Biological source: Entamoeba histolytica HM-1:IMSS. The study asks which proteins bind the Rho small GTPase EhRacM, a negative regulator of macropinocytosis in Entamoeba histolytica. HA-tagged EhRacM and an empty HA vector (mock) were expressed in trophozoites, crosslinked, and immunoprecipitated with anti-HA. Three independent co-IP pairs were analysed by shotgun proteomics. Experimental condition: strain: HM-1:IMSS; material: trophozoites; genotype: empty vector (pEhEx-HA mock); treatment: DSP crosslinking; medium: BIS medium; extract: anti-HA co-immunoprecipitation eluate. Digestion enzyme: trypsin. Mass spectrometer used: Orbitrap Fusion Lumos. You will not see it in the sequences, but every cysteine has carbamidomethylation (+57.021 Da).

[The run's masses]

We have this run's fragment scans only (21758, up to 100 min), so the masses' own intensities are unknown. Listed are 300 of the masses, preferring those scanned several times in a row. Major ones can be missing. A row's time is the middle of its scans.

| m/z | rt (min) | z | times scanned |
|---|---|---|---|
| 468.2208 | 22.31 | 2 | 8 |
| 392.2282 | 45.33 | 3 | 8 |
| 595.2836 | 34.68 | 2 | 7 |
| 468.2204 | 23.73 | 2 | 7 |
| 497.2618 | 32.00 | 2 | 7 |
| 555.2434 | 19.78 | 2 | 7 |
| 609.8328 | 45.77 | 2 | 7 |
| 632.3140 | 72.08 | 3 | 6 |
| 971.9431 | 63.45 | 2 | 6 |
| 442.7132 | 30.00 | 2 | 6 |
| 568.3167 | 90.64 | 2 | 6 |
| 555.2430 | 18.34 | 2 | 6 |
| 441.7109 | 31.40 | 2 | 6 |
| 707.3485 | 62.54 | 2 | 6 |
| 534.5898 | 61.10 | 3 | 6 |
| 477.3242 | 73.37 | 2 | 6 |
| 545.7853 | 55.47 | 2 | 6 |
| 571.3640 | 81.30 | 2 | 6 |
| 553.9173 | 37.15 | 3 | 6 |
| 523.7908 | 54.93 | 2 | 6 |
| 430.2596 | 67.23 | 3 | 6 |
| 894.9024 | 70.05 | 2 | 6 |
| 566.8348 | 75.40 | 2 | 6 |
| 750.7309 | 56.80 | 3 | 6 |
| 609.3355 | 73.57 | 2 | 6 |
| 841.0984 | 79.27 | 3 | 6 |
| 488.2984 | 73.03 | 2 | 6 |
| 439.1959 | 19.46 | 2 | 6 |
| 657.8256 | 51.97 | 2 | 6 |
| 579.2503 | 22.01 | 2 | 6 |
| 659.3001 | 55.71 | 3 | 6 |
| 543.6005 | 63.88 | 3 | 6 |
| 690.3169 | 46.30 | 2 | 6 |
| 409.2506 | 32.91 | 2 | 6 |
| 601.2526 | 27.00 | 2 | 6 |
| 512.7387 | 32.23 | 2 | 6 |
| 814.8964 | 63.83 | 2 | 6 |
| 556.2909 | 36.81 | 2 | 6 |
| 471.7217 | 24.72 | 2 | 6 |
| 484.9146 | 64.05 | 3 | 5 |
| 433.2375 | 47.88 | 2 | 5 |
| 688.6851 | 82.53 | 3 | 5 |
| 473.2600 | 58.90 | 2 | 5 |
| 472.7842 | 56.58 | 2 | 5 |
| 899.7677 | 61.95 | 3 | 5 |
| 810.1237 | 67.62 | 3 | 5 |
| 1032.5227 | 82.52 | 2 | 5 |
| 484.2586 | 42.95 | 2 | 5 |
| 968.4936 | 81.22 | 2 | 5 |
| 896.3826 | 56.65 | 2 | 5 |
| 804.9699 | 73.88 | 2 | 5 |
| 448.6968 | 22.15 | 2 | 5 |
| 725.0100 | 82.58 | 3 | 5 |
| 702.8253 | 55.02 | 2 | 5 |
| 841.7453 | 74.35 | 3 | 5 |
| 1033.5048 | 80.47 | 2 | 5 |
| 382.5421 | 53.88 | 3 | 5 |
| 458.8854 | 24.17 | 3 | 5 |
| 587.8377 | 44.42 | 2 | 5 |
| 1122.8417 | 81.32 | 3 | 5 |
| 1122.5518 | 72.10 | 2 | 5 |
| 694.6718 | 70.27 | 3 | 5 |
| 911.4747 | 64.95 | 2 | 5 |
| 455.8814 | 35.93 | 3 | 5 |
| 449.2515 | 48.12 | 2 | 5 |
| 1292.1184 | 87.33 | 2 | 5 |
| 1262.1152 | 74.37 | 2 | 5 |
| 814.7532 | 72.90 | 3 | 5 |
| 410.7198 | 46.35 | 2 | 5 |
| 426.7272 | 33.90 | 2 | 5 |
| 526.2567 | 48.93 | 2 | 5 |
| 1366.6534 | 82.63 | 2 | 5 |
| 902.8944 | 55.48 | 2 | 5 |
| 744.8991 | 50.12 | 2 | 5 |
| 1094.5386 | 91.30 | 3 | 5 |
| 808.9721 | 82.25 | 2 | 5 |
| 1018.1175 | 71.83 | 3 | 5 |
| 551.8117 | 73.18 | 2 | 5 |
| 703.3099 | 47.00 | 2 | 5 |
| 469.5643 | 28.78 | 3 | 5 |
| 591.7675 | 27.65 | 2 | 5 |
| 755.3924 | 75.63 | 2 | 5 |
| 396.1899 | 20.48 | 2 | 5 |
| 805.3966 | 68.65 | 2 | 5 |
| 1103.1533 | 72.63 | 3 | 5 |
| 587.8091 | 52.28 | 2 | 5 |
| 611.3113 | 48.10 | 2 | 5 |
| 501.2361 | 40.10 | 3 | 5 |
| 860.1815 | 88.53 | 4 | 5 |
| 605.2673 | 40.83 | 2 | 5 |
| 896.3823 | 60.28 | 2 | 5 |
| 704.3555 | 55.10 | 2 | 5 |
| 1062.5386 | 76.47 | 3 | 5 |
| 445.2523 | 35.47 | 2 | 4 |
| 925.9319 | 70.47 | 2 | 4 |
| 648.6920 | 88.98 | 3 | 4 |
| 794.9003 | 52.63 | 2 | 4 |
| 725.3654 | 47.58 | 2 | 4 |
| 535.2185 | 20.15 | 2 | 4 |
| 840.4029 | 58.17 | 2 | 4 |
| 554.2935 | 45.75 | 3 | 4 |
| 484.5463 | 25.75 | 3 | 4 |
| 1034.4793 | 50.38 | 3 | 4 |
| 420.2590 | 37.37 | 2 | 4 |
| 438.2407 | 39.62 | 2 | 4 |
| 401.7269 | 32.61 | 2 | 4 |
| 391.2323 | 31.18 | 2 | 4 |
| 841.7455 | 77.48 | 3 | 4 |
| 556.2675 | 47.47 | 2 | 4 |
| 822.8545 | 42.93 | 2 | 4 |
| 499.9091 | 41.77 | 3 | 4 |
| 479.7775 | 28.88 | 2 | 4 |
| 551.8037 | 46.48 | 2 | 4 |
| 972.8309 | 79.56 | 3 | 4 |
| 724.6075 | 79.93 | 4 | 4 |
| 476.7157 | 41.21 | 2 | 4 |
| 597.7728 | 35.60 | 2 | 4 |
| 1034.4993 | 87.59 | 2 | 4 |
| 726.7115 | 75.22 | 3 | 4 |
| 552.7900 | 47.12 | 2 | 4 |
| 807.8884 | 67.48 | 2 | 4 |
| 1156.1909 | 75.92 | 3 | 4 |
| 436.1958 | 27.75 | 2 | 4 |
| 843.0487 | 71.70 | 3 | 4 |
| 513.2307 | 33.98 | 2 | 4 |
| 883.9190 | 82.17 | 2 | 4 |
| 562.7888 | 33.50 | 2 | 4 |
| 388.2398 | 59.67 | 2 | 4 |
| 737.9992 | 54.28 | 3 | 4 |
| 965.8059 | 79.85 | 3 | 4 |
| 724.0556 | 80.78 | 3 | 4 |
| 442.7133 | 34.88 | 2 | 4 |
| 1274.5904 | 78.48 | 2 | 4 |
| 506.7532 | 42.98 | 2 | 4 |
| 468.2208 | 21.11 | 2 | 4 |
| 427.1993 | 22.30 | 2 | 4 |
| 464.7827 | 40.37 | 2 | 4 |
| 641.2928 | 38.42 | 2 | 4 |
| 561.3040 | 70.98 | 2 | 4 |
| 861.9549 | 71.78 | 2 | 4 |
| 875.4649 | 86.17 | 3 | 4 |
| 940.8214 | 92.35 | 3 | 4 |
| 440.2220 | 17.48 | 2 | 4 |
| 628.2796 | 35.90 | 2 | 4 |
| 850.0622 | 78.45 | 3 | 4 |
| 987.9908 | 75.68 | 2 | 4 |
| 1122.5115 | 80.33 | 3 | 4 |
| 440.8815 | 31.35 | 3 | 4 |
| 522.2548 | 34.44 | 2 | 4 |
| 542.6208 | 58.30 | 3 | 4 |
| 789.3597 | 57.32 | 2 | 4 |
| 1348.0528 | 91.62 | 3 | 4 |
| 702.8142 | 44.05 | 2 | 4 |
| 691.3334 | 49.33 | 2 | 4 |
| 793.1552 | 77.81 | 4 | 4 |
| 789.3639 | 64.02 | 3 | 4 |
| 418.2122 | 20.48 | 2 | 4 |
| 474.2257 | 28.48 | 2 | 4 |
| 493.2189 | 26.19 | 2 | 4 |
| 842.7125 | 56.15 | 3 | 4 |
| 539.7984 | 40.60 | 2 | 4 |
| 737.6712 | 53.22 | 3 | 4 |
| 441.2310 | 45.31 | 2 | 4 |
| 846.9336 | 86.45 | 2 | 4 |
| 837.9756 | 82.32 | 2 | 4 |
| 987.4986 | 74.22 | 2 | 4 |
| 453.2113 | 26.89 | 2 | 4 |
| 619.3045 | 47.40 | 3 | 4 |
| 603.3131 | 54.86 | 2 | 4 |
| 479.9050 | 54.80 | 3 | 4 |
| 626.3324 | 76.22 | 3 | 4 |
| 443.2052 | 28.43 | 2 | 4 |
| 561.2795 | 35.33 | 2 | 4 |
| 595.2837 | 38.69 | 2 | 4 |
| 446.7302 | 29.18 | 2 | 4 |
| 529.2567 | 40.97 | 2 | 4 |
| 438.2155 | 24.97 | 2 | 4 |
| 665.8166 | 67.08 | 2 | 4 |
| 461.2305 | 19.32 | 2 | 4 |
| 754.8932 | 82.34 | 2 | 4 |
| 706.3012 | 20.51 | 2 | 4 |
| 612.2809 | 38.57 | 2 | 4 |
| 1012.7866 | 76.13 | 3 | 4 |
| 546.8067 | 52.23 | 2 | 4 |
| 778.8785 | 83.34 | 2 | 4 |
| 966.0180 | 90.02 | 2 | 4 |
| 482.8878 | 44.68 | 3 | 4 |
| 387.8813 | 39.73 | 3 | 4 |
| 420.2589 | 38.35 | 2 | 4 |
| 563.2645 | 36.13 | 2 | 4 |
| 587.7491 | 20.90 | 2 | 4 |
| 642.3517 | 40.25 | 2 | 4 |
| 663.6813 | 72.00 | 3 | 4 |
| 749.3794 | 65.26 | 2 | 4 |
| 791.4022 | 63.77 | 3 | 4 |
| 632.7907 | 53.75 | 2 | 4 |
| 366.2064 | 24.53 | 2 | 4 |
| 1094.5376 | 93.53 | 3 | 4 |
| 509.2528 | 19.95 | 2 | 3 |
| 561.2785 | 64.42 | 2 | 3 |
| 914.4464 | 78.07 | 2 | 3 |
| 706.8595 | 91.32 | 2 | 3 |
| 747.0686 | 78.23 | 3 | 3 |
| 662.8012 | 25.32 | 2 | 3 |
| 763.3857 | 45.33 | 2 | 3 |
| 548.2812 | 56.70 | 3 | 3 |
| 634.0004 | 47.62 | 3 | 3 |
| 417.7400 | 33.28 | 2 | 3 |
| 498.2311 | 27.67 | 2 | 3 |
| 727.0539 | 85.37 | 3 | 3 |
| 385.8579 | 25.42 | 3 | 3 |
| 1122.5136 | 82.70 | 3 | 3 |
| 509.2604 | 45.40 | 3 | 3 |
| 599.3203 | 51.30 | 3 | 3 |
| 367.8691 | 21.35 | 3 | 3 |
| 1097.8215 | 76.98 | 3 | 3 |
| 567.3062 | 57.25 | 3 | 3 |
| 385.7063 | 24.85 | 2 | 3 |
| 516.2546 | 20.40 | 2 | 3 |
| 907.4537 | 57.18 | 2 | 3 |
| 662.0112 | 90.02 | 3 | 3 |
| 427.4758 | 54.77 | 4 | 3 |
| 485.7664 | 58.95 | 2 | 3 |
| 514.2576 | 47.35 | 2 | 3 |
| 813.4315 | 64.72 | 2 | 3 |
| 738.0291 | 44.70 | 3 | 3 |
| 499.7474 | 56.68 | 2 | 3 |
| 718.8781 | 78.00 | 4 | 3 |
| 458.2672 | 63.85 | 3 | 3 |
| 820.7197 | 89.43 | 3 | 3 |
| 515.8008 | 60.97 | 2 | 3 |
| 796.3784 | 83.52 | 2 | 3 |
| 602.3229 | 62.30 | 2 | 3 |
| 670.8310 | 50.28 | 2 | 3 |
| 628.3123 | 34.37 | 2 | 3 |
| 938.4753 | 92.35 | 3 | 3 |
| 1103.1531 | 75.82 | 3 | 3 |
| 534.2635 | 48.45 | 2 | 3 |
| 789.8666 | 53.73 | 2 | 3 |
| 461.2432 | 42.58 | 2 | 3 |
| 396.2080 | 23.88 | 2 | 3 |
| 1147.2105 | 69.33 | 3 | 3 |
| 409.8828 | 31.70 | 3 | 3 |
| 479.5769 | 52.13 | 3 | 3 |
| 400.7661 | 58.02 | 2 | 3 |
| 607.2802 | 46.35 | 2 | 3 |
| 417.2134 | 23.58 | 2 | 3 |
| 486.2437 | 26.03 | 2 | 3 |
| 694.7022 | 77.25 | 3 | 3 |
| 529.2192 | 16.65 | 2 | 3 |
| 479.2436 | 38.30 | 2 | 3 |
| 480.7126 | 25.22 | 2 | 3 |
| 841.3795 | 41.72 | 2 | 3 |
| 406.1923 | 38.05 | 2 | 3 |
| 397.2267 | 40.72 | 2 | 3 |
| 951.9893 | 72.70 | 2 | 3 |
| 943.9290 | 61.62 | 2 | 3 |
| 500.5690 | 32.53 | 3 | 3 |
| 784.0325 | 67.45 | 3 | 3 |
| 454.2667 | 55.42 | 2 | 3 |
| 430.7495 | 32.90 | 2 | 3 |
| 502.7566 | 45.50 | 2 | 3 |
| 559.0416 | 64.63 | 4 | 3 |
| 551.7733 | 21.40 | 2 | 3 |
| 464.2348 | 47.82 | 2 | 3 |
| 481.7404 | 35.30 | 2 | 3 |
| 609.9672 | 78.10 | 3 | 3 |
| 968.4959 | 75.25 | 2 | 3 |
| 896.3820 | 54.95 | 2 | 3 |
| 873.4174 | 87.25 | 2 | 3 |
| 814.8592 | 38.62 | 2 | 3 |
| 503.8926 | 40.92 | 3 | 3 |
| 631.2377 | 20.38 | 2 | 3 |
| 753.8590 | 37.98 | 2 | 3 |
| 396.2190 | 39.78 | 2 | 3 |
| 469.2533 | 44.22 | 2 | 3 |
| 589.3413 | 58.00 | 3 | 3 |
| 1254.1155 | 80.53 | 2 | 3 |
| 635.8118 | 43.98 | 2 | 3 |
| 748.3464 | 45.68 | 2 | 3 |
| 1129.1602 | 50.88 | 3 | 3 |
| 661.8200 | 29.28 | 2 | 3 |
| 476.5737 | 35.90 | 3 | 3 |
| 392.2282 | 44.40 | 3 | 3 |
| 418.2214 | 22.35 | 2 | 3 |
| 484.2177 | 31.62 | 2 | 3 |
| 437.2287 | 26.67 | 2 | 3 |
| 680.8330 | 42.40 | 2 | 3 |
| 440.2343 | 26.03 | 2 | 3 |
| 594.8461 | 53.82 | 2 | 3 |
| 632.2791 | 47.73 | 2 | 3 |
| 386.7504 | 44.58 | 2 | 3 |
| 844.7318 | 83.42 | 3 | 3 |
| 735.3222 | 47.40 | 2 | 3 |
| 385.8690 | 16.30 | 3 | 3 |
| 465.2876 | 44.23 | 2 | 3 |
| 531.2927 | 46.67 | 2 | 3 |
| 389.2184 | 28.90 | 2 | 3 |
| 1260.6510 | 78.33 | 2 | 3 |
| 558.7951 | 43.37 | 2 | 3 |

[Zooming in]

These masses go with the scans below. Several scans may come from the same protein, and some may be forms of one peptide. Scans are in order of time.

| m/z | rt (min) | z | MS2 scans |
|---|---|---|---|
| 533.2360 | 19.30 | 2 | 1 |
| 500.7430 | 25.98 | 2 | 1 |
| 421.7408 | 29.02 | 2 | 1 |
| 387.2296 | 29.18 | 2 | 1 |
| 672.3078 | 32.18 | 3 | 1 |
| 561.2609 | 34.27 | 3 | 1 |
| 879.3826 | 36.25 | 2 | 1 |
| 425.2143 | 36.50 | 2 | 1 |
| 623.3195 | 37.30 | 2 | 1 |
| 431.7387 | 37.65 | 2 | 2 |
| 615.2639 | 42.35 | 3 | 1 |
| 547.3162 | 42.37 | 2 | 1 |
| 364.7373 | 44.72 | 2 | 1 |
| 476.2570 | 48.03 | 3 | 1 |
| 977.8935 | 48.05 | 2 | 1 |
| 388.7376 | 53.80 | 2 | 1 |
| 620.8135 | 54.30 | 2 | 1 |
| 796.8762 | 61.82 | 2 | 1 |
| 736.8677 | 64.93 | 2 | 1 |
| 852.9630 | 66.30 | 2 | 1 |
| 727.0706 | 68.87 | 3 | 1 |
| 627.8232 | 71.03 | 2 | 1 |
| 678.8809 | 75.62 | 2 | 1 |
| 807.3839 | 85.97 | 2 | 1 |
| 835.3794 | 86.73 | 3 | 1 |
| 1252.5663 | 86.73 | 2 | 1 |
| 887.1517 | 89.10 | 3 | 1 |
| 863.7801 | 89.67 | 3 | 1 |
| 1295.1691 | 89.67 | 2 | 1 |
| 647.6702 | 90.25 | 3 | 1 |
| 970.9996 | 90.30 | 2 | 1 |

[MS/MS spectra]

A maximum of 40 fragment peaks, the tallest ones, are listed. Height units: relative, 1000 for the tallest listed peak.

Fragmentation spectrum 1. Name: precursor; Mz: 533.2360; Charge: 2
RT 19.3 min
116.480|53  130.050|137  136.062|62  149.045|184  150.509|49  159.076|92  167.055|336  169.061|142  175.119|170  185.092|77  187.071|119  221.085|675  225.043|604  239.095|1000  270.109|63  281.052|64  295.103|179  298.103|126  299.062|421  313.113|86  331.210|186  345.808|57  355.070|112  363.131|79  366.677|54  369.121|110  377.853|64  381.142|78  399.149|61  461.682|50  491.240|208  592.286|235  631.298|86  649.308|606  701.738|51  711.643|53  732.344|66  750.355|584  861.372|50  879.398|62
Candidates, best first: {"EGETGTCGVR": "99%"}
Protein: Radical SAM domain protein (EHI_065810, C4LZZ7)
Annotation: 159.076 -> a2 | 169.061 -> b2-H2O | 175.119 -> y1 | 187.071 -> b2 | 298.103 -> b3-H2O | 331.210 -> y3 | 366.677 -> y7-H2O++ | 399.149 -> b4-H2O | 491.240 -> y4 | 592.286 -> y5 | 631.298 -> y6-H2O | 649.308 -> y6 | 732.344 -> y7-H2O | 750.355 -> y7 | 879.398 -> y8

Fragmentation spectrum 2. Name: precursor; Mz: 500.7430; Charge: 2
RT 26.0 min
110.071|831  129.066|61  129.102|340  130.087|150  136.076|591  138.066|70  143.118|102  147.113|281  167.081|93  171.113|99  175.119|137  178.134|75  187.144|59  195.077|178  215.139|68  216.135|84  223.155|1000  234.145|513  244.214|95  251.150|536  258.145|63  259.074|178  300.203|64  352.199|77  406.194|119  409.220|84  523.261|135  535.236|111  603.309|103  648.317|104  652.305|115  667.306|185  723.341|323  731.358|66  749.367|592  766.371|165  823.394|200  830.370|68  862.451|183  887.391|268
Candidates, best first: {"LGYSM(+15.99)SAQK": "99%"}
Protein: Radical SAM domain protein (EHI_065810, C4LZZ7)
Annotation: 129.102 -> y1-H2O | 130.087 -> y1-NH3 | 136.076 -> imm(Y) | 143.118 -> a2 | 147.113 -> y1 | 171.113 -> b2 | 258.145 -> y2-NH3 | 603.309 -> y6-CH4SO | 667.306 -> y6 | 823.394 -> y8-CH4SO | 830.370 -> y7 | 887.391 -> y8
Looks chimeric with: HITLEGDSK, charge 2, m/z 500.26; its peaks: 234.145 -> y2 | 251.150 -> b2 | 352.199 -> b3 | 406.194 -> y4 | 535.236 -> y5 | 648.317 -> y6 | 749.367 -> y7 | 766.371 -> b7 | 862.451 -> y8

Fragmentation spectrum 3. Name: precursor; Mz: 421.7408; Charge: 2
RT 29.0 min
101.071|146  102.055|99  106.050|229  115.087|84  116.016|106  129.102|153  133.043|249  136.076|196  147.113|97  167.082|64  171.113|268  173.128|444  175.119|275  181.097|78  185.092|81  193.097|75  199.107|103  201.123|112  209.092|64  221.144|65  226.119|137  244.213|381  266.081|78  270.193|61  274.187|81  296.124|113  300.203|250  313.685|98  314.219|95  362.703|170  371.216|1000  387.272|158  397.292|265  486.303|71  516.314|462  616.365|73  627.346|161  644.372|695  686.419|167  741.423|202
Candidates, best first: {"TPQEIVR": "99%"}
Protein: SNF7 family protein (EHI_194400, C4LZV3)
Annotation: 101.071 -> imm(Q) | 102.055 -> imm(E) | 171.113 -> a2 | 175.119 -> y1 | 181.097 -> b2-H2O | 199.107 -> b2 | 226.119 -> PQ internal | 274.187 -> y2 | 313.685 -> y5-H2O++ | 362.703 -> y6-NH3++ | 371.216 -> y6++ | 387.272 -> y3 | 516.314 -> y4 | 627.346 -> y5-NH3 | 644.372 -> y5 | 741.423 -> y6

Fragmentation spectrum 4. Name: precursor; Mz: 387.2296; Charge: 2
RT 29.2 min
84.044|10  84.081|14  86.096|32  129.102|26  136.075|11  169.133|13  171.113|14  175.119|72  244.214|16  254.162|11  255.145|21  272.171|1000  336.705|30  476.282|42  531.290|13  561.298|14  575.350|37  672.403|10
Candidates, best first: {"TPVSTLR": "99%"}
Protein: Radical SAM domain protein (EHI_065810, C4LZZ7)
Annotation: 86.096 -> imm(L/I) | 171.113 -> a2 | 175.119 -> y1 | 336.705 -> y6++ | 476.282 -> y4 | 575.350 -> y5 | 672.403 -> y6

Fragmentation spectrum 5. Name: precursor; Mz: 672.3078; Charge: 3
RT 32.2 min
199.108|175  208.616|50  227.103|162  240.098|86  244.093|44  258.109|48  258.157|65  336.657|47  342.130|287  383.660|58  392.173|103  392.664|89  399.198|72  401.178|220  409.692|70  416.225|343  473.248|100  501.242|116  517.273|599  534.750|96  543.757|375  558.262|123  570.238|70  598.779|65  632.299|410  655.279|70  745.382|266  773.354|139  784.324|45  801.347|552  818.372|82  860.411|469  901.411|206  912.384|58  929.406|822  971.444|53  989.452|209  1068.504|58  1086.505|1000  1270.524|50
Candidates, best first: {"TRNEGNEQPEDLDTPGSR": "99%"}
Protein: SNF7 family protein (EHI_194400, C4LZV3)
Annotation: 199.108 -> TP internal | 208.616 -> y4++ | 227.103 -> PE internal | 240.098 -> EQ-H2O internal | 244.093 -> NE internal | 258.109 -> EQ internal | 258.157 -> b2 | 336.657 -> b6++ | 342.130 -> PED internal | 392.173 -> b7-H2O++ | 392.664 -> b7-NH3++ | 399.198 -> y4-NH3 | 401.178 -> b7++ | 416.225 -> y4 | 473.248 -> a4 | 501.242 -> b4 | 517.273 -> y5 | 534.750 -> y10-H2O++ | 543.757 -> y10++ | 558.262 -> b5 | 570.238 -> PEDLD internal | 598.779 -> y11-H2O++ | 632.299 -> y6 | 655.279 -> b6-NH3 | 745.382 -> y7 | 773.354 -> a7 | 784.324 -> b7-NH3 | 801.347 -> b7 | 860.411 -> y8 | 901.411 -> a8 | 912.384 -> b8-NH3 | 929.406 -> b8 | 971.444 -> y9-H2O | 989.452 -> y9 | 1068.504 -> y10-H2O | 1086.505 -> y10 | 1270.524 -> b11

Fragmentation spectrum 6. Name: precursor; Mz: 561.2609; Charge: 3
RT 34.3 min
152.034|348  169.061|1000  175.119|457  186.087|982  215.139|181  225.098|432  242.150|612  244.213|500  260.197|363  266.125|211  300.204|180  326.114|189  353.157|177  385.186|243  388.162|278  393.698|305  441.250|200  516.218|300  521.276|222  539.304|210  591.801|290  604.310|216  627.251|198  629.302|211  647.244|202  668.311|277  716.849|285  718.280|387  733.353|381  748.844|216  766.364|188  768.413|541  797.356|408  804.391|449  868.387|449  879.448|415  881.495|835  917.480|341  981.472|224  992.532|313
Candidates, best first: {"GQYSHQLAEM(+15.99)M(+15.99)NIK": "99%"}
Protein: Vacular protein sorting 33A, putative (EHI_135210, C4M107)
Annotation: 169.061 -> b2-NH3 | 186.087 -> b2 | 260.197 -> y2 | 353.157 -> SHQ internal | 388.162 -> YSH internal | 516.218 -> QYSH internal | 521.276 -> y4 | 604.310 -> y5-CH4SO | 668.311 -> y5 | 716.849 -> y12-CH4SO++ | 733.353 -> y6-CH4SO | 748.844 -> y12++ | 797.356 -> y6 | 804.391 -> y7-CH4SO | 868.387 -> y7 | 917.480 -> y8-CH4SO | 981.472 -> y8

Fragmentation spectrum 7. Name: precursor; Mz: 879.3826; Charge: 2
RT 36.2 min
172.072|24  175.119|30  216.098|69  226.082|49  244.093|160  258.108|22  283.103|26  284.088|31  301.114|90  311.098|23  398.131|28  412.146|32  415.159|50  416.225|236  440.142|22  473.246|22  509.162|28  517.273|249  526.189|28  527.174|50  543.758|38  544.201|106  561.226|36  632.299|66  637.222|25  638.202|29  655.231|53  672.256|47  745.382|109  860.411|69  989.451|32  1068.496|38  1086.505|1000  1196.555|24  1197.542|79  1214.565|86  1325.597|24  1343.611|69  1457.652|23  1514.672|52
Against scan 5, this peptide measures about 257.15 Da lighter. Recurring here: that scan's y4, y5, y6, y7, y8, y9, y10 and y10++. Shifted by that mass: scan 5's b4 to 244.093 (b2 here), b5 to 301.114 (b3 here), b7 to 544.201 (b5 here), b8 to 672.256 (b6 here).
Candidates, best first: {"NEGNEQPEDLDTPGSR": "99%"}
Protein: SNF7 family protein (EHI_194400, C4LZV3)
Annotation: 172.072 -> GN internal | 175.119 -> y1 | 216.098 -> a2 | 226.082 -> b2-H2O | 244.093 -> b2 | 258.108 -> EQ internal | 283.103 -> b3-H2O | 284.088 -> b3-NH3 | 301.114 -> b3 | 398.131 -> b4-NH3 | 415.159 -> b4 | 416.225 -> y4 | 517.273 -> y5 | 526.189 -> b5-H2O | 527.174 -> b5-NH3 | 543.758 -> y10++ | 544.201 -> b5 | 632.299 -> y6 | 655.231 -> b6-NH3 | 672.256 -> b6 | 745.382 -> y7 | 860.411 -> y8 | 989.451 -> y9 | 1068.496 -> y10-H2O | 1086.505 -> y10 | 1196.555 -> y11-H2O | 1197.542 -> y11-NH3 | 1214.565 -> y11 | 1325.597 -> y12-H2O | 1343.611 -> y12 | 1457.652 -> y13 | 1514.672 -> y14

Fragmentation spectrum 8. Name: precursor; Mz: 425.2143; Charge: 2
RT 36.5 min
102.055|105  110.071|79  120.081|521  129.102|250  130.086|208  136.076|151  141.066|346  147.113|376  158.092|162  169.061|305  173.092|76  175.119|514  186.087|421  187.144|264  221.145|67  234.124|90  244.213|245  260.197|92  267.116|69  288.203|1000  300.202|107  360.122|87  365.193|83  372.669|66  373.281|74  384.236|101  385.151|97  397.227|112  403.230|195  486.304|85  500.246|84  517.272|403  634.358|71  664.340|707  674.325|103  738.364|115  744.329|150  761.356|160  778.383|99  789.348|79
Candidates, best first: {"ANFNDIR": "99%"}
Protein: Vacular protein sorting 33A, putative (EHI_135210, C4M107)
Annotation: 120.081 -> imm(F) | 158.092 -> a2 | 169.061 -> b2-NH3 | 175.119 -> y1 | 186.087 -> b2 | 288.203 -> y2 | 403.230 -> y3 | 500.246 -> y4-NH3 | 517.272 -> y4 | 664.340 -> y5 | 761.356 -> y6-NH3 | 778.383 -> y6

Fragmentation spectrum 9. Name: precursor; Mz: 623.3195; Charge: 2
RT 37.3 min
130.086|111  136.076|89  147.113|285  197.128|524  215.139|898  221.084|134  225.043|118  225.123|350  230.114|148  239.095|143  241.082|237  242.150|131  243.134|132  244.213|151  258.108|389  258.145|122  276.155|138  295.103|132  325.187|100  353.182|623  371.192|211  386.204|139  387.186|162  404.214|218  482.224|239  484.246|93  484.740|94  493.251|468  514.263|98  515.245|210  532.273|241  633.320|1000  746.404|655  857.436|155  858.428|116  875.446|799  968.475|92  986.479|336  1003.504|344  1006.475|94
Candidates, best first: {"ELQELTQQEK": "99%"}
Protein: Vacular protein sorting 33A, putative (EHI_135210, C4M107)
Annotation: 130.086 -> y1-NH3 | 147.113 -> y1 | 215.139 -> a2 | 225.123 -> b2-H2O | 230.114 -> TQ internal | 242.150 -> LQ internal | 243.134 -> b2 | 258.108 -> QE internal | 258.145 -> y2-H2O | 276.155 -> y2 | 353.182 -> b3-H2O | 371.192 -> b3 | 386.204 -> y3-H2O | 387.186 -> y3-NH3 | 404.214 -> y3 | 482.224 -> b4-H2O | 493.251 -> y8-H2O++ | 514.263 -> y4-H2O | 515.245 -> y4-NH3 | 532.273 -> y4 | 633.320 -> y5 | 746.404 -> y6 | 857.436 -> y7-H2O | 875.446 -> y7 | 986.479 -> y8-NH3 | 1003.504 -> y8

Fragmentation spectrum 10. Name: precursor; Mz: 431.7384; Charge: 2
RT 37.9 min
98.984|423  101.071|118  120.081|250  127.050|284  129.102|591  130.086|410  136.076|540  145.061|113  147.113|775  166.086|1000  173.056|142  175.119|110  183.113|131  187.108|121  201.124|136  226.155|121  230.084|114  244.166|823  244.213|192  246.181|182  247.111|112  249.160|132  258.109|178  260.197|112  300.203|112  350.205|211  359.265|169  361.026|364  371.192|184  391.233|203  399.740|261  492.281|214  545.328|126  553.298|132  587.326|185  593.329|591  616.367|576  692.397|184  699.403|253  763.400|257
Candidates, best first: {"VM(+15.99)AADLVK": "99%"}
Protein: SNF7 family protein (EHI_194400, C4LZV3)
Annotation: 129.102 -> y1-H2O | 130.086 -> y1-NH3 | 147.113 -> y1 | 183.113 -> b2-CH4SO | 246.181 -> y2 | 247.111 -> b2 | 258.109 -> AAD internal | 359.265 -> y3 | 371.192 -> AADL internal | 399.740 -> p-CH4SO++ | 545.328 -> y5 | 553.298 -> b6-CH4SO | 616.367 -> y6 | 699.403 -> y7-CH4SO | 763.400 -> y7
Looks chimeric with: GDVTTFPK, charge 2, m/z 432.73; its peaks: 173.056 -> b2 | 244.166 -> y2 | 391.233 -> y3 | 492.281 -> y4 | 593.329 -> y5 | 692.397 -> y6

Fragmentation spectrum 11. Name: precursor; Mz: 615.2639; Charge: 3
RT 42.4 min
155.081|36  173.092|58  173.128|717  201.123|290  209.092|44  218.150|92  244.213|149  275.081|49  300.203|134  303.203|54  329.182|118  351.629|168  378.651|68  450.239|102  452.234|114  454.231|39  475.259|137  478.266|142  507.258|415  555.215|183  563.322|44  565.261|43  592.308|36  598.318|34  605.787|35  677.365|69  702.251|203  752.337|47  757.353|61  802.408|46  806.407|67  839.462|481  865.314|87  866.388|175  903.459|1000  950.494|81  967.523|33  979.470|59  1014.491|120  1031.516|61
Candidates, best first: {"HSDTNM(+15.99)YLNCNPYAK": "99%"}
Protein: MIR domain protein (EHI_100480, C4M0T6)
Annotation: 201.123 -> y2-NH3 | 218.150 -> y2 | 351.629 -> b6++ | 478.266 -> y4 | 555.215 -> b5 | 592.308 -> y5 | 702.251 -> b6 | 752.337 -> y6 | 865.314 -> b7 | 866.388 -> y7 | 979.470 -> y8

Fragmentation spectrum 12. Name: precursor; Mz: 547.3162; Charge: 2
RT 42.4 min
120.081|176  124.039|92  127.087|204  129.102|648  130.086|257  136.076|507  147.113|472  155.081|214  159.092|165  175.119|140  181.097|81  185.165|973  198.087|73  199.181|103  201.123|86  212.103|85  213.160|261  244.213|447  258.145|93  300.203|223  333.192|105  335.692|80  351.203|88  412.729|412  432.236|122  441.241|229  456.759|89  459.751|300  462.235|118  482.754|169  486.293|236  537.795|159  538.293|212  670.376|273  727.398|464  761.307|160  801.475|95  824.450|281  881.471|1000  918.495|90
Candidates, best first: {"VIGPGPSPIEK": "99%"}
Protein: Radical SAM domain protein (EHI_065810, C4LZZ7)
Annotation: 127.087 -> GP-CO internal | 129.102 -> y1-H2O | 130.086 -> y1-NH3 | 147.113 -> y1 | 155.081 -> GP internal | 185.165 -> a2 | 212.103 -> GPG internal | 213.160 -> b2 | 258.145 -> y2-H2O | 335.692 -> y6++ | 412.729 -> y8++ | 432.236 -> y9-H2O++ | 441.241 -> y9++ | 486.293 -> y4 | 670.376 -> y6 | 727.398 -> y7 | 824.450 -> y8 | 881.471 -> y9

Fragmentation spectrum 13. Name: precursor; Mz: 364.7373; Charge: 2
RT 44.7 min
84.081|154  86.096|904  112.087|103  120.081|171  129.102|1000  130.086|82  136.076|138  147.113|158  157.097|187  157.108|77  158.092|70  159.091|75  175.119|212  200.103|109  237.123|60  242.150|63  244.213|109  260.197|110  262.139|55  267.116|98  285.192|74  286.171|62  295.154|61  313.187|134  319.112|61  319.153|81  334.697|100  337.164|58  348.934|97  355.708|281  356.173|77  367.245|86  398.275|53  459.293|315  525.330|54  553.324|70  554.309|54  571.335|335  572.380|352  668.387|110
Candidates, best first: {"GVLGAALK": "95%"}
Protein: Vacular protein sorting 33A, putative (EHI_135210, C4M107)
Annotation: 84.081 -> imm(K-NH3) | 86.096 -> imm(L/I) | 129.102 -> a2 | 130.086 -> y1-NH3 | 147.113 -> y1 | 157.097 -> b2 | 200.103 -> GAA internal | 242.150 -> LGA internal | 260.197 -> y2 | 313.187 -> LGAA internal | 459.293 -> y5 | 572.380 -> y6

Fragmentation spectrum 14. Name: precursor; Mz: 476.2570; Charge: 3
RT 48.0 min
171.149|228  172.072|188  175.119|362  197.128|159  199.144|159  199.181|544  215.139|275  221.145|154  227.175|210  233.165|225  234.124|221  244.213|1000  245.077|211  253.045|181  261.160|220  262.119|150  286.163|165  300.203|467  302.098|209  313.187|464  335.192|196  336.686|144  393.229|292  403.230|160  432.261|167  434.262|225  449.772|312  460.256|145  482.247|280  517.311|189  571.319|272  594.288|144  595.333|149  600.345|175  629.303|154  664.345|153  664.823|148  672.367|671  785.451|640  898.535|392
Candidates, best first: {"NGDEIILTHVSTK": "99%"}
Protein: MIR domain protein (EHI_100480, C4M0T6)
Annotation: 172.072 -> b2 | 286.163 -> y5++ | 302.098 -> GDE internal | 335.192 -> y3 | 336.686 -> y6++ | 393.229 -> y7++ | 434.262 -> y4 | 449.772 -> y8++ | 571.319 -> y5 | 672.367 -> y6 | 785.451 -> y7 | 898.535 -> y8

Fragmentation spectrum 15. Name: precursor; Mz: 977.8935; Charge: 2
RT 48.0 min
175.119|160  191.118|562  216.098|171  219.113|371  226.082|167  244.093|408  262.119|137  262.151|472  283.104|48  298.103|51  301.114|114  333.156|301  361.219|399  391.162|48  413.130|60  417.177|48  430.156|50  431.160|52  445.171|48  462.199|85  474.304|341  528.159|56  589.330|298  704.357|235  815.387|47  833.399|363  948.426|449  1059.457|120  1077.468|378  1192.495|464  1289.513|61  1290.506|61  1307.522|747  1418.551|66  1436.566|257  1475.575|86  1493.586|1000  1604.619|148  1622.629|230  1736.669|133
Candidates, best first: {"AFNEGEDDEDEDDIVSR": "99%"}
Protein: SNF7 family protein (EHI_194400, C4LZV3)
Annotation: 175.119 -> y1 | 191.118 -> a2 | 216.098 -> NE-CO internal | 219.113 -> b2 | 226.082 -> NE-H2O internal | 244.093 -> NE internal | 262.119 -> FN internal | 262.151 -> y2 | 283.104 -> NEG-H2O internal | 301.114 -> NEG internal | 333.156 -> b3 | 361.219 -> y3 | 391.162 -> FNE internal | 430.156 -> NEGE internal | 445.171 -> b4-NH3 | 462.199 -> b4 | 474.304 -> y4 | 589.330 -> y5 | 704.357 -> y6 | 815.387 -> y7-H2O | 833.399 -> y7 | 948.426 -> y8 | 1059.457 -> y9-H2O | 1077.468 -> y9 | 1192.495 -> y10 | 1289.513 -> y11-H2O | 1290.506 -> y11-NH3 | 1307.522 -> y11 | 1418.551 -> y12-H2O | 1436.566 -> y12 | 1475.575 -> y13-H2O | 1493.586 -> y13 | 1604.619 -> y14-H2O | 1622.629 -> y14 | 1736.669 -> y15

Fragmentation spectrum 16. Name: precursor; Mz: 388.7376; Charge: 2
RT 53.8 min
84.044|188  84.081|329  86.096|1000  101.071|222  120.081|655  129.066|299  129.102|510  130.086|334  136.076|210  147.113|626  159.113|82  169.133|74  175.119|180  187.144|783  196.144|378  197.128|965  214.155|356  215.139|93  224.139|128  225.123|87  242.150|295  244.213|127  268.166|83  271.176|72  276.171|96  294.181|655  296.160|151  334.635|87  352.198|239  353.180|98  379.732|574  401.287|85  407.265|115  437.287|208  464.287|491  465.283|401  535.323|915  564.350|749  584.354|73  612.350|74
Candidates, best first: {"QIAGLFK": "95%"}
Protein: Vacular protein sorting 33A, putative (EHI_135210, C4M107)
Annotation: 84.044 -> imm(Q-NH3) | 84.081 -> imm(K-NH3) | 86.096 -> imm(L/I) | 101.071 -> a1 | 120.081 -> imm(F) | 129.066 -> AG internal | 129.102 -> y1-H2O | 130.086 -> y1-NH3 | 147.113 -> y1 | 214.155 -> a2 | 224.139 -> b2-H2O | 225.123 -> b2-NH3 | 242.150 -> b2 | 268.166 -> y5++ | 276.171 -> y2-H2O | 294.181 -> y2 | 296.160 -> b3-NH3 | 352.198 -> b4-H2O | 353.180 -> b4-NH3 | 379.732 -> p-H2O++ | 407.265 -> y3 | 464.287 -> y4 | 465.283 -> b5-H2O | 535.323 -> y5 | 612.350 -> b6-H2O

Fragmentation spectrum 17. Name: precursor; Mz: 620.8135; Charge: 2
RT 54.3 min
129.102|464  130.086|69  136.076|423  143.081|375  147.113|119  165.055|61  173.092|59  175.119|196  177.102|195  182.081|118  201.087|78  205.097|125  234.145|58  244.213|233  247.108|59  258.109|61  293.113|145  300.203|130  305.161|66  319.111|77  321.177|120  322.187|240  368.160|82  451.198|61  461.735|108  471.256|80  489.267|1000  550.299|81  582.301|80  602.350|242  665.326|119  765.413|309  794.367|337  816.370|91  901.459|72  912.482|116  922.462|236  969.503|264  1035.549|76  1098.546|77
Candidates, best first: {"AAEGFYLPASSK": "99%"}
Protein: MIR domain protein (EHI_100480, C4M0T6)
Annotation: 129.102 -> y1-H2O | 130.086 -> y1-NH3 | 136.076 -> imm(Y) | 143.081 -> b2 | 147.113 -> y1 | 173.092 -> AE-CO internal | 177.102 -> GF-CO internal | 201.087 -> AE internal | 205.097 -> GF internal | 234.145 -> y2 | 258.109 -> AEG internal | 321.177 -> y3 | 368.160 -> GFY internal | 471.256 -> y5-H2O | 489.267 -> y5 | 602.350 -> y6 | 765.413 -> y7 | 912.482 -> y8 | 969.503 -> y9 | 1098.546 -> y10

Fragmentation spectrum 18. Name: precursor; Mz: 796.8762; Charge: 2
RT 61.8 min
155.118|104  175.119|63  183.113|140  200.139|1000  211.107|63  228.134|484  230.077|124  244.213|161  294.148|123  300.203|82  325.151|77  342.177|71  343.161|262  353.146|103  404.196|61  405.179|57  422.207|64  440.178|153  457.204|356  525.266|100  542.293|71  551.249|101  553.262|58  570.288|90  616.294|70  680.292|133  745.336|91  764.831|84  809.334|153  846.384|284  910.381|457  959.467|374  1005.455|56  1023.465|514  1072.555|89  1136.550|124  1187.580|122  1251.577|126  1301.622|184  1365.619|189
Candidates, best first: {"NLNDILTEEEQM(+15.99)K": "99%"}
Protein: Vacular protein sorting 33A, putative (EHI_135210, C4M107)
Annotation: 200.139 -> a2 | 211.107 -> b2-NH3 | 228.134 -> b2 | 230.077 -> ND internal | 294.148 -> y2 | 325.151 -> b3-NH3 | 342.177 -> b3 | 343.161 -> LND internal | 404.196 -> y3-H2O | 422.207 -> y3 | 440.178 -> b4-NH3 | 457.204 -> b4 | 542.293 -> a5 | 551.249 -> y4 | 553.262 -> b5-NH3 | 570.288 -> b5 | 616.294 -> y5-CH4SO | 680.292 -> y5 | 745.336 -> y6-CH4SO | 809.334 -> y6 | 846.384 -> y7-CH4SO | 910.381 -> y7 | 959.467 -> y8-CH4SO | 1005.455 -> y8-H2O | 1023.465 -> y8 | 1072.555 -> y9-CH4SO | 1136.550 -> y9 | 1187.580 -> y10-CH4SO | 1251.577 -> y10 | 1301.622 -> y11-CH4SO | 1365.619 -> y11

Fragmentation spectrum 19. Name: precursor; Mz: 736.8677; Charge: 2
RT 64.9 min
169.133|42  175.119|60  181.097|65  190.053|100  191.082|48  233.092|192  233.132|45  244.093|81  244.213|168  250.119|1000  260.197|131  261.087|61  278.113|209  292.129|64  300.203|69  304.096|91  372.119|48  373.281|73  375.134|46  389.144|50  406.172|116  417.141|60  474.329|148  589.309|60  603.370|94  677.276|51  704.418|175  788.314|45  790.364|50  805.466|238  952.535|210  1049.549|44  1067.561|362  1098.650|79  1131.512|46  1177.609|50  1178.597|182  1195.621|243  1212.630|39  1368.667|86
Candidates, best first: {"NYQDFTTETLLK": "99%"}
Protein: Vacular protein sorting 33A, putative (EHI_135210, C4M107)
Annotation: 244.093 -> QD internal | 250.119 -> a2 | 260.197 -> y2 | 261.087 -> b2-NH3 | 278.113 -> b2 | 292.129 -> YQ internal | 373.281 -> y3 | 389.144 -> b3-NH3 | 406.172 -> b3 | 474.329 -> y4 | 589.309 -> y10-H2O++ | 603.370 -> y5 | 704.418 -> y6 | 805.466 -> y7 | 952.535 -> y8 | 1049.549 -> y9-H2O | 1067.561 -> y9 | 1177.609 -> y10-H2O | 1178.597 -> y10-NH3 | 1195.621 -> y10

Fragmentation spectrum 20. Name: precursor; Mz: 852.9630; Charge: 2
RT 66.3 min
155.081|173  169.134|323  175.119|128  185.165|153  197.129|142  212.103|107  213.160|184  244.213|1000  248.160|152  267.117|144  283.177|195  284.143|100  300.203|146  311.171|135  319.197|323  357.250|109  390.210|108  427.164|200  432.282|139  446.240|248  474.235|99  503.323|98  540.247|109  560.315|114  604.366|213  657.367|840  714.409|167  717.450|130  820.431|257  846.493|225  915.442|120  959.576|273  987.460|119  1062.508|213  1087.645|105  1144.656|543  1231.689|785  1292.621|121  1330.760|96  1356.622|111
Candidates, best first: {"YGGPVSGQLEITAIATK": "99%"}
Protein: MIR domain protein (EHI_100480, C4M0T6)
Annotation: 155.081 -> GP internal | 169.134 -> PV-CO internal | 197.129 -> PV internal | 212.103 -> GGP internal | 248.160 -> y2 | 311.171 -> GGPV internal | 319.197 -> y3 | 432.282 -> y4 | 446.240 -> a5 | 474.235 -> b5 | 503.323 -> y5 | 604.366 -> y6 | 657.367 -> y13-NH3++ | 714.409 -> y14++ | 717.450 -> y7 | 846.493 -> y8 | 959.576 -> y9 | 1087.645 -> y10 | 1144.656 -> y11 | 1231.689 -> y12 | 1330.760 -> y13

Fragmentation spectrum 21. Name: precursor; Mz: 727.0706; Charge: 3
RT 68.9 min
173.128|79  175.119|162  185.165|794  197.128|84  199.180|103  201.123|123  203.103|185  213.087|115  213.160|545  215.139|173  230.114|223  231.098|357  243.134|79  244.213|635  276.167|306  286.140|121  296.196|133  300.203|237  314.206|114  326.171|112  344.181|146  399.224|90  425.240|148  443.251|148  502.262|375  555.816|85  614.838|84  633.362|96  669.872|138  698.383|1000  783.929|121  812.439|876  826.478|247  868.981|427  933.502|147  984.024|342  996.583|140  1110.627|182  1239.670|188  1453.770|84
Candidates, best first: {"VLTEIGLDVENGLKPVPETR": "99%"}
Protein: SNF7 family protein (EHI_194400, C4LZV3)
Annotation: 175.119 -> y1 | 185.165 -> a2 | 197.128 -> PV internal | 203.103 -> TE-CO internal | 213.087 -> TE-H2O internal | 213.160 -> b2 | 215.139 -> LT internal | 231.098 -> TE internal | 243.134 -> EI internal | 276.167 -> y2 | 286.140 -> GLD internal | 296.196 -> b3-H2O | 314.206 -> b3 | 326.171 -> VPE internal | 344.181 -> LTE internal | 399.224 -> IGLD internal | 425.240 -> b4-H2O | 443.251 -> b4 | 502.262 -> y4 | 555.816 -> y10++ | 669.872 -> y12++ | 698.383 -> y6 | 783.929 -> y14++ | 812.439 -> y15++ | 826.478 -> y7 | 868.981 -> y16++ | 933.502 -> y17++ | 984.024 -> y18++ | 996.583 -> y9 | 1110.627 -> y10 | 1239.670 -> y11 | 1453.770 -> y13

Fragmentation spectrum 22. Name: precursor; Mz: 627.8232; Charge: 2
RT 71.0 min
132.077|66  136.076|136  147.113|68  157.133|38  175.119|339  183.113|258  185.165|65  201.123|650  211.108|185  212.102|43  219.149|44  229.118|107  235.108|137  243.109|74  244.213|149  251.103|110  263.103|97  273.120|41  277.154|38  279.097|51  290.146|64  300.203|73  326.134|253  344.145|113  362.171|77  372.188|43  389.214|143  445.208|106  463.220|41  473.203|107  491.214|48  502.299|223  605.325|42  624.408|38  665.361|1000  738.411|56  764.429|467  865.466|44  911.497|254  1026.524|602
Candidates, best first: {"EVDFVYIVDR": "99%"}
Protein: Vacular protein sorting 33A, putative (EHI_135210, C4M107)
Annotation: 136.076 -> imm(Y) | 175.119 -> y1 | 201.123 -> a2 | 211.108 -> b2-H2O | 229.118 -> b2 | 235.108 -> DF-CO internal | 263.103 -> DF internal | 273.120 -> y2-NH3 | 277.154 -> YI internal | 290.146 -> y2 | 326.134 -> b3-H2O | 344.145 -> b3 | 362.171 -> VDF internal | 372.188 -> y3-NH3 | 389.214 -> y3 | 463.220 -> a4 | 473.203 -> b4-H2O | 491.214 -> b4 | 502.299 -> y4 | 665.361 -> y5 | 764.429 -> y6 | 911.497 -> y7 | 1026.524 -> y8

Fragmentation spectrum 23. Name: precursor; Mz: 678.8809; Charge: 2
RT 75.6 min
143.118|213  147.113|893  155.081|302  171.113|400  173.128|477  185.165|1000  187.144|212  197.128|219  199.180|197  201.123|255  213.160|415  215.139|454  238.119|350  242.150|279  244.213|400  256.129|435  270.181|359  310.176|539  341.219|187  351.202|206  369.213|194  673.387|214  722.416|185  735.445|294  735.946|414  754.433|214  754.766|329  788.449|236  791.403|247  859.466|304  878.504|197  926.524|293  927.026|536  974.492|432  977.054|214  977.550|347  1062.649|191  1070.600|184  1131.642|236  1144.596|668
Candidates, best first: {"IVGIDWGDQLIK": "99%"}
Protein: Heat shock protein 70 (EHI_060390, C4M6J4)
Annotation: 147.113 -> y1 | 185.165 -> a2 | 213.160 -> b2 | 270.181 -> b3 | 673.387 -> y6 | 859.466 -> y7 | 974.492 -> y8 | 1144.596 -> y10

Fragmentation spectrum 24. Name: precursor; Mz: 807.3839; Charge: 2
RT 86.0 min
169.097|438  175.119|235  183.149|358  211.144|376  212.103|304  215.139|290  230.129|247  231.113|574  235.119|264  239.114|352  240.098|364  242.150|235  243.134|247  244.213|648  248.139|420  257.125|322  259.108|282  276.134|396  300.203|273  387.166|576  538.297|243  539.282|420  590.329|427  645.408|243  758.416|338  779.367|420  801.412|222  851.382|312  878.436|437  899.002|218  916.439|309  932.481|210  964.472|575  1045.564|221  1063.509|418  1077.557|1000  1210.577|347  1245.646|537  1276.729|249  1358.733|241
Candidates, best first: {"QFQFFDYVFSSAK": "99%"}
Protein: Vacular protein sorting 33A, putative (EHI_135210, C4M107)
Annotation: 248.139 -> a2 | 259.108 -> b2-NH3 | 276.134 -> b2 | 387.166 -> b3-NH3 | 539.282 -> y5 | 801.412 -> y7 | 916.439 -> y8 | 1063.509 -> y9 | 1210.577 -> y10

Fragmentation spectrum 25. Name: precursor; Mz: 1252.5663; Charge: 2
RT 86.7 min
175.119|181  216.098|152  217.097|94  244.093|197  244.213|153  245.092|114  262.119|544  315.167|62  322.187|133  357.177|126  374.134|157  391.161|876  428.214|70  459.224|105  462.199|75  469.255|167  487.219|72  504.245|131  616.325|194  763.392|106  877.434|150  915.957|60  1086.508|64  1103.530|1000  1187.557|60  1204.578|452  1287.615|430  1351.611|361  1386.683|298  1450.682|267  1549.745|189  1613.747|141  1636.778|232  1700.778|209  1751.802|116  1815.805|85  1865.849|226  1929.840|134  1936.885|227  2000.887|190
Candidates, best first: {"FNEIANDSYVM(+15.99)TPENFFFFR": "99%"}
Protein: Vacular protein sorting 33A, putative (EHI_135210, C4M107)
Annotation: 175.119 -> y1 | 216.098 -> NE-CO internal | 244.093 -> NE internal | 245.092 -> b2-NH3 | 262.119 -> b2 | 322.187 -> y2 | 357.177 -> NEI internal | 374.134 -> b3-NH3 | 391.161 -> b3 | 428.214 -> NEIA internal | 469.255 -> y3 | 487.219 -> b4-NH3 | 504.245 -> b4 | 616.325 -> y4 | 763.392 -> y5 | 877.434 -> y6 | 1086.508 -> y8-NH3 | 1103.530 -> y8 | 1187.557 -> y9-NH3 | 1204.578 -> y9 | 1287.615 -> y10-CH4SO | 1351.611 -> y10 | 1386.683 -> y11-CH4SO | 1450.682 -> y11 | 1549.745 -> y12-CH4SO | 1613.747 -> y12 | 1636.778 -> y13-CH4SO | 1700.778 -> y13 | 1751.802 -> y14-CH4SO | 1815.805 -> y14 | 1865.849 -> y15-CH4SO | 1929.840 -> y15 | 1936.885 -> y16-CH4SO | 2000.887 -> y16

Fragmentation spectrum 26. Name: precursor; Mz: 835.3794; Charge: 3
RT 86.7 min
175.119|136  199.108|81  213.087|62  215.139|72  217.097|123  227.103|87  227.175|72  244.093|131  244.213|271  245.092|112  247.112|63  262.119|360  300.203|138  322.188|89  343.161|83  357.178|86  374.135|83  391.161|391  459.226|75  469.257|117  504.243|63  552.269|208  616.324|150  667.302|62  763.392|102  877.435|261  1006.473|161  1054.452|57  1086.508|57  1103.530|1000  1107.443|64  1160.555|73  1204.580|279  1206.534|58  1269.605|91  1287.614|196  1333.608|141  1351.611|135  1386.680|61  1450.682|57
The same neutral mass as scan 25, at another charge and at about the same time. The peaks in common include scan 25's y3, y4, y5, y6, y8, y9, y10 and y11.
Candidates, best first: {"FNEIANDSYVM(+15.99)TPENFFFFR": "99%"}
Protein: Vacular protein sorting 33A, putative (EHI_135210, C4M107)
Annotation: 175.119 -> y1 | 199.108 -> TP internal | 227.103 -> PE internal | 244.093 -> NE internal | 245.092 -> b2-NH3 | 247.112 -> VM(+15.99) internal | 262.119 -> b2 | 322.188 -> y2 | 357.178 -> NEI internal | 374.135 -> b3-NH3 | 391.161 -> b3 | 469.257 -> y3 | 504.243 -> b4 | 552.269 -> y8++ | 616.324 -> y4 | 667.302 -> y10-H2O++ | 763.392 -> y5 | 877.435 -> y6 | 1006.473 -> y7 | 1054.452 -> b9 | 1086.508 -> y8-NH3 | 1103.530 -> y8 | 1204.580 -> y9 | 1287.614 -> y10-CH4SO | 1333.608 -> y10-H2O | 1351.611 -> y10 | 1386.680 -> y11-CH4SO | 1450.682 -> y11

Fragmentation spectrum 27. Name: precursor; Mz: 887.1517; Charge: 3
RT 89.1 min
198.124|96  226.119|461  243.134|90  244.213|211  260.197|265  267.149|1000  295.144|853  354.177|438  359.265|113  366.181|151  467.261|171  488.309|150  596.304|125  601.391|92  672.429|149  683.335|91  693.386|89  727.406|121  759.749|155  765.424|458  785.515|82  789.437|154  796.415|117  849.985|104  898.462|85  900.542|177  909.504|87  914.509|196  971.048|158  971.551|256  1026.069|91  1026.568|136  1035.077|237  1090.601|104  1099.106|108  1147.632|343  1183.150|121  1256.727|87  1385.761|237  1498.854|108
Candidates, best first: {"FFAPQQIESLIENNKDIAIEVLK": "99%"}
Protein: CCR4-NOT transcription complex subunit 11 (EHI_027650, C4M1V1)
Annotation: 198.124 -> PQ-CO internal | 226.119 -> PQ internal | 243.134 -> IE internal | 260.197 -> y2 | 267.149 -> a2 | 295.144 -> b2 | 354.177 -> PQQ internal | 359.265 -> y3 | 366.181 -> b3 | 467.261 -> PQQI internal | 488.309 -> y4 | 596.304 -> PQQIE internal | 601.391 -> y5 | 672.429 -> y6 | 683.335 -> PQQIES internal | 693.386 -> y12++ | 765.424 -> y20+++ | 785.515 -> y7 | 849.985 -> y15++ | 900.542 -> y8 | 914.509 -> y16++ | 971.048 -> y17++ | 971.551 -> y17++ iso1 | 1026.069 -> y18-H2O++ | 1026.568 -> y18-NH3++ | 1035.077 -> y18++ | 1090.601 -> y19-NH3++ | 1099.106 -> y19++ | 1147.632 -> y20++ | 1183.150 -> y21++ | 1256.727 -> y11 | 1385.761 -> y12 | 1498.854 -> y13

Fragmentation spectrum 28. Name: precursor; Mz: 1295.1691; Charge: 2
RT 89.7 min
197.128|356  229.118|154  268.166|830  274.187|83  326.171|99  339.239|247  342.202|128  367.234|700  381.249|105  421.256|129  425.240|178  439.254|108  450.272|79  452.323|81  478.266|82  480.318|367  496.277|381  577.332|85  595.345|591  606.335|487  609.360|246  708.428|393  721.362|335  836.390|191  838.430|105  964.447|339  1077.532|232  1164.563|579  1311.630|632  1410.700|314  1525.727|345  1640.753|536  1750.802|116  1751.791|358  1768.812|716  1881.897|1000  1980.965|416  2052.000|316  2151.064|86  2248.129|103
Candidates, best first: {"IDIPVAVIQDDVFSLQDDNAFVR": "99%"}
Protein: Vacular protein sorting 33A, putative (EHI_135210, C4M107)
Annotation: 197.128 -> PV internal | 229.118 -> b2 | 268.166 -> PVA internal | 274.187 -> y2 | 326.171 -> DIP internal | 342.202 -> b3 | 367.234 -> PVAV internal | 381.249 -> IPVA internal | 421.256 -> y3 | 425.240 -> DIPV internal | 439.254 -> b4 | 480.318 -> PVAVI internal | 606.335 -> y5 | 609.360 -> b6 | 708.428 -> b7 | 721.362 -> y6 | 836.390 -> y7 | 964.447 -> y8 | 1077.532 -> y9 | 1164.563 -> y10 | 1311.630 -> y11 | 1410.700 -> y12 | 1525.727 -> y13 | 1640.753 -> y14 | 1750.802 -> y15-H2O | 1751.791 -> y15-NH3 | 1768.812 -> y15 | 1881.897 -> y16 | 1980.965 -> y17 | 2052.000 -> y18 | 2151.064 -> y19 | 2248.129 -> y20

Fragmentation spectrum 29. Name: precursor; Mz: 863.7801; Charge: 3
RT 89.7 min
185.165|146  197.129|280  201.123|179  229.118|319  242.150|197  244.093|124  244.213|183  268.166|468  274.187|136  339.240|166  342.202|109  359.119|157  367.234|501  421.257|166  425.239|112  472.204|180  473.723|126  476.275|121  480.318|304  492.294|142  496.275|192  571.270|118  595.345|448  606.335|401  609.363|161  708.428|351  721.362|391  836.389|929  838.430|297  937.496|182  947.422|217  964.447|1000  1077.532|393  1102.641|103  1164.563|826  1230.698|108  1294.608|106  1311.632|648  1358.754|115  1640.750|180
The same neutral mass as scan 28, at another charge and at about the same time. Recurring here: scan 28's y5, y6, y7, y8, y9, y10, y11 and y14.
Candidates, best first: {"IDIPVAVIQDDVFSLQDDNAFVR": "99%"}
Protein: Vacular protein sorting 33A, putative (EHI_135210, C4M107)
Annotation: 197.129 -> PV internal | 201.123 -> a2 | 229.118 -> b2 | 242.150 -> IQ internal | 244.093 -> QD internal | 268.166 -> PVA internal | 274.187 -> y2 | 342.202 -> b3 | 359.119 -> QDD internal | 367.234 -> PVAV internal | 421.257 -> y3 | 425.239 -> DIPV internal | 472.204 -> IQDD internal | 473.723 -> y8-H2O++ | 480.318 -> PVAVI internal | 492.294 -> y4 | 606.335 -> y5 | 609.363 -> b6 | 708.428 -> b7 | 721.362 -> y6 | 836.389 -> y7 | 947.422 -> y8-NH3 | 964.447 -> y8 | 1077.532 -> y9 | 1164.563 -> y10 | 1294.608 -> y11-NH3 | 1311.632 -> y11 | 1640.750 -> y14

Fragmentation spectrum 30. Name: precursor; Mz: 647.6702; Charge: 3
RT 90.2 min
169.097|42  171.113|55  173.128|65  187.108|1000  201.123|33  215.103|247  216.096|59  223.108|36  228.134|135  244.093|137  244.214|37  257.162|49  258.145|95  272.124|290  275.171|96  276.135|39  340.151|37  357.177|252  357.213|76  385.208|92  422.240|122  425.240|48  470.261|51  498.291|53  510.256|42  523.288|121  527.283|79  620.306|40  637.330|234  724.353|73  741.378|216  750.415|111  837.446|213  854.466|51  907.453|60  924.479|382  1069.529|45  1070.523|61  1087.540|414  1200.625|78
Candidates, best first: {"DVGILNEIYSSLNTFQK": "99%"}
Protein: Vacular protein sorting 33A, putative (EHI_135210, C4M107)
Annotation: 171.113 -> GI internal | 173.128 -> SL-CO internal | 187.108 -> a2 | 201.123 -> SL internal | 215.103 -> b2 | 216.096 -> NT internal | 228.134 -> LN internal | 244.093 -> NE internal | 257.162 -> y2-H2O | 258.145 -> y2-NH3 | 272.124 -> b3 | 275.171 -> y2 | 276.135 -> FQ internal | 357.177 -> LNE internal | 357.213 -> a4 | 385.208 -> b4 | 422.240 -> y3 | 470.261 -> ILNE internal | 498.291 -> b5 | 523.288 -> y4 | 620.306 -> y5-NH3 | 637.330 -> y5 | 724.353 -> b7-NH3 | 741.378 -> b7 | 750.415 -> y6 | 837.446 -> y7 | 854.466 -> b8 | 907.453 -> y8-NH3 | 924.479 -> y8 | 1069.529 -> y9-H2O | 1070.523 -> y9-NH3 | 1087.540 -> y9 | 1200.625 -> y10

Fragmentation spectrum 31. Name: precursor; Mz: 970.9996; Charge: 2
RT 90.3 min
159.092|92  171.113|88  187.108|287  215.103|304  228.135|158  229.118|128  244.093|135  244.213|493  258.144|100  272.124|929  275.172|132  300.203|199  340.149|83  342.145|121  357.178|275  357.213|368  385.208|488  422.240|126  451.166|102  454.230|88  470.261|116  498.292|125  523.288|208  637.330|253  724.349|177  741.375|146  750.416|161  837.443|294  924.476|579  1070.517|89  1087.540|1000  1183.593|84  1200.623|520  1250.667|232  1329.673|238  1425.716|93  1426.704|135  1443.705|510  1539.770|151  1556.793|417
Same neutral mass as scan 30, in a different charge state and at about the same time. The peaks in common include scan 30's y3, y4, y5, y6, y7, y8, y9 and y10.
Candidates, best first: {"DVGILNEIYSSLNTFQK": "99%"}
Protein: Vacular protein sorting 33A, putative (EHI_135210, C4M107)
Annotation: 171.113 -> GI internal | 187.108 -> a2 | 215.103 -> b2 | 228.135 -> LN internal | 244.093 -> NE internal | 258.144 -> y2-NH3 | 272.124 -> b3 | 275.172 -> y2 | 357.178 -> LNE internal | 357.213 -> a4 | 385.208 -> b4 | 422.240 -> y3 | 454.230 -> y8-NH3++ | 470.261 -> ILNE internal | 498.292 -> b5 | 523.288 -> y4 | 637.330 -> y5 | 724.349 -> b7-NH3 | 741.375 -> b7 | 750.416 -> y6 | 837.443 -> y7 | 924.476 -> y8 | 1070.517 -> y9-NH3 | 1087.540 -> y9 | 1183.593 -> y10-NH3 | 1200.623 -> y10 | 1329.673 -> y11 | 1443.705 -> y12 | 1539.770 -> y13-NH3 | 1556.793 -> y13

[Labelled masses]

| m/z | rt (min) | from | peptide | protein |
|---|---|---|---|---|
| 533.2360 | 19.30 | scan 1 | EGETGTCGVR | Radical SAM domain protein (C4LZZ7) |
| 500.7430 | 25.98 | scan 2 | LGYSM(+15.99)SAQK | Radical SAM domain protein (C4LZZ7) |
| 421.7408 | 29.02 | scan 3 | TPQEIVR | SNF7 family protein (C4LZV3) |
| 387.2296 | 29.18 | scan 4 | TPVSTLR | Radical SAM domain protein (C4LZZ7) |
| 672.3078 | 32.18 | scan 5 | TRNEGNEQPEDLDTPGSR | SNF7 family protein (C4LZV3) |
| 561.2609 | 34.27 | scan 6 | GQYSHQLAEM(+15.99)M(+15.99)NIK | Vacular protein sorting 33A, putative (C4M107) |
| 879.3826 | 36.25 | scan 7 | NEGNEQPEDLDTPGSR | SNF7 family protein (C4LZV3) |
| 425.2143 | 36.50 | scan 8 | ANFNDIR | Vacular protein sorting 33A, putative (C4M107) |
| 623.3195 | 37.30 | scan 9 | ELQELTQQEK | Vacular protein sorting 33A, putative (C4M107) |
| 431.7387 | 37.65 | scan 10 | VM(+15.99)AADLVK | SNF7 family protein (C4LZV3) |
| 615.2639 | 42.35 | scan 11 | HSDTNM(+15.99)YLNCNPYAK | MIR domain protein (C4M0T6) |
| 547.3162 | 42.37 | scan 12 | VIGPGPSPIEK | Radical SAM domain protein (C4LZZ7) |
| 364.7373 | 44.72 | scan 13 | GVLGAALK | Vacular protein sorting 33A, putative (C4M107) |
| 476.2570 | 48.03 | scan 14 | NGDEIILTHVSTK | MIR domain protein (C4M0T6) |
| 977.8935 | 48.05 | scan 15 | AFNEGEDDEDEDDIVSR | SNF7 family protein (C4LZV3) |
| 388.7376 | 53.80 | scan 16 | QIAGLFK | Vacular protein sorting 33A, putative (C4M107) |
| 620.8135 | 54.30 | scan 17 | AAEGFYLPASSK | MIR domain protein (C4M0T6) |
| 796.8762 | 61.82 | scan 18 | NLNDILTEEEQM(+15.99)K | Vacular protein sorting 33A, putative (C4M107) |
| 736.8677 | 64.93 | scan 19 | NYQDFTTETLLK | Vacular protein sorting 33A, putative (C4M107) |
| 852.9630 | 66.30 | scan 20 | YGGPVSGQLEITAIATK | MIR domain protein (C4M0T6) |
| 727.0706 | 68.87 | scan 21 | VLTEIGLDVENGLKPVPETR | SNF7 family protein (C4LZV3) |
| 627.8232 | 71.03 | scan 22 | EVDFVYIVDR | Vacular protein sorting 33A, putative (C4M107) |
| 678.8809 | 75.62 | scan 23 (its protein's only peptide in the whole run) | IVGIDWGDQLIK | Heat shock protein 70 (C4M6J4) (rests on one peptide) |
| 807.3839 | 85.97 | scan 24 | QFQFFDYVFSSAK | Vacular protein sorting 33A, putative (C4M107) |
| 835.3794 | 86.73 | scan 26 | FNEIANDSYVM(+15.99)TPENFFFFR | Vacular protein sorting 33A, putative (C4M107) |
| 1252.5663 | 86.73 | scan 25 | FNEIANDSYVM(+15.99)TPENFFFFR | Vacular protein sorting 33A, putative (C4M107) |
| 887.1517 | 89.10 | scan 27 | FFAPQQIESLIENNKDIAIEVLK | CCR4-NOT transcription complex subunit 11 (C4M1V1) |
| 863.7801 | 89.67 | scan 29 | IDIPVAVIQDDVFSLQDDNAFVR | Vacular protein sorting 33A, putative (C4M107) |
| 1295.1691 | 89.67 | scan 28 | IDIPVAVIQDDVFSLQDDNAFVR | Vacular protein sorting 33A, putative (C4M107) |
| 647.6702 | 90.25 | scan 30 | DVGILNEIYSSLNTFQK | Vacular protein sorting 33A, putative (C4M107) |
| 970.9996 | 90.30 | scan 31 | DVGILNEIYSSLNTFQK | Vacular protein sorting 33A, putative (C4M107) |

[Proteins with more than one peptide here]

- Scans 1, 2, 4 and 12: 4 peptides of Radical SAM domain protein (EHI_065810, C4LZZ7). These scans cover residues 32-41, 56-66, 119-127 and 278-284 of its 351 residues.
- Scans 3, 5, 7, 10, 15 and 21: 6 peptides of SNF7 family protein (EHI_194400, C4LZV3). These scans cover residues 9-15, 60-67, 166-185, 205-222 and 226-242 of its 246 residues.
- Scans 6, 8, 9, 13, 16, 18, 19, 22, 24, 25, 26, 28, 29, 30 and 31: 12 peptides of Vacular protein sorting 33A, putative (EHI_135210, C4M107). These scans cover residues 377-388, 475-494, 518-540, 546-562, 574-587, 596-605, 681-687, 699-708, 753-772, 895-902 and 911-923 of its 995 residues.
- Scans 11, 14, 17 and 20: 4 peptides of MIR domain protein (EHI_100480, C4M0T6). These scans cover residues 96-108, 161-192 and 200-211 of its 211 residues.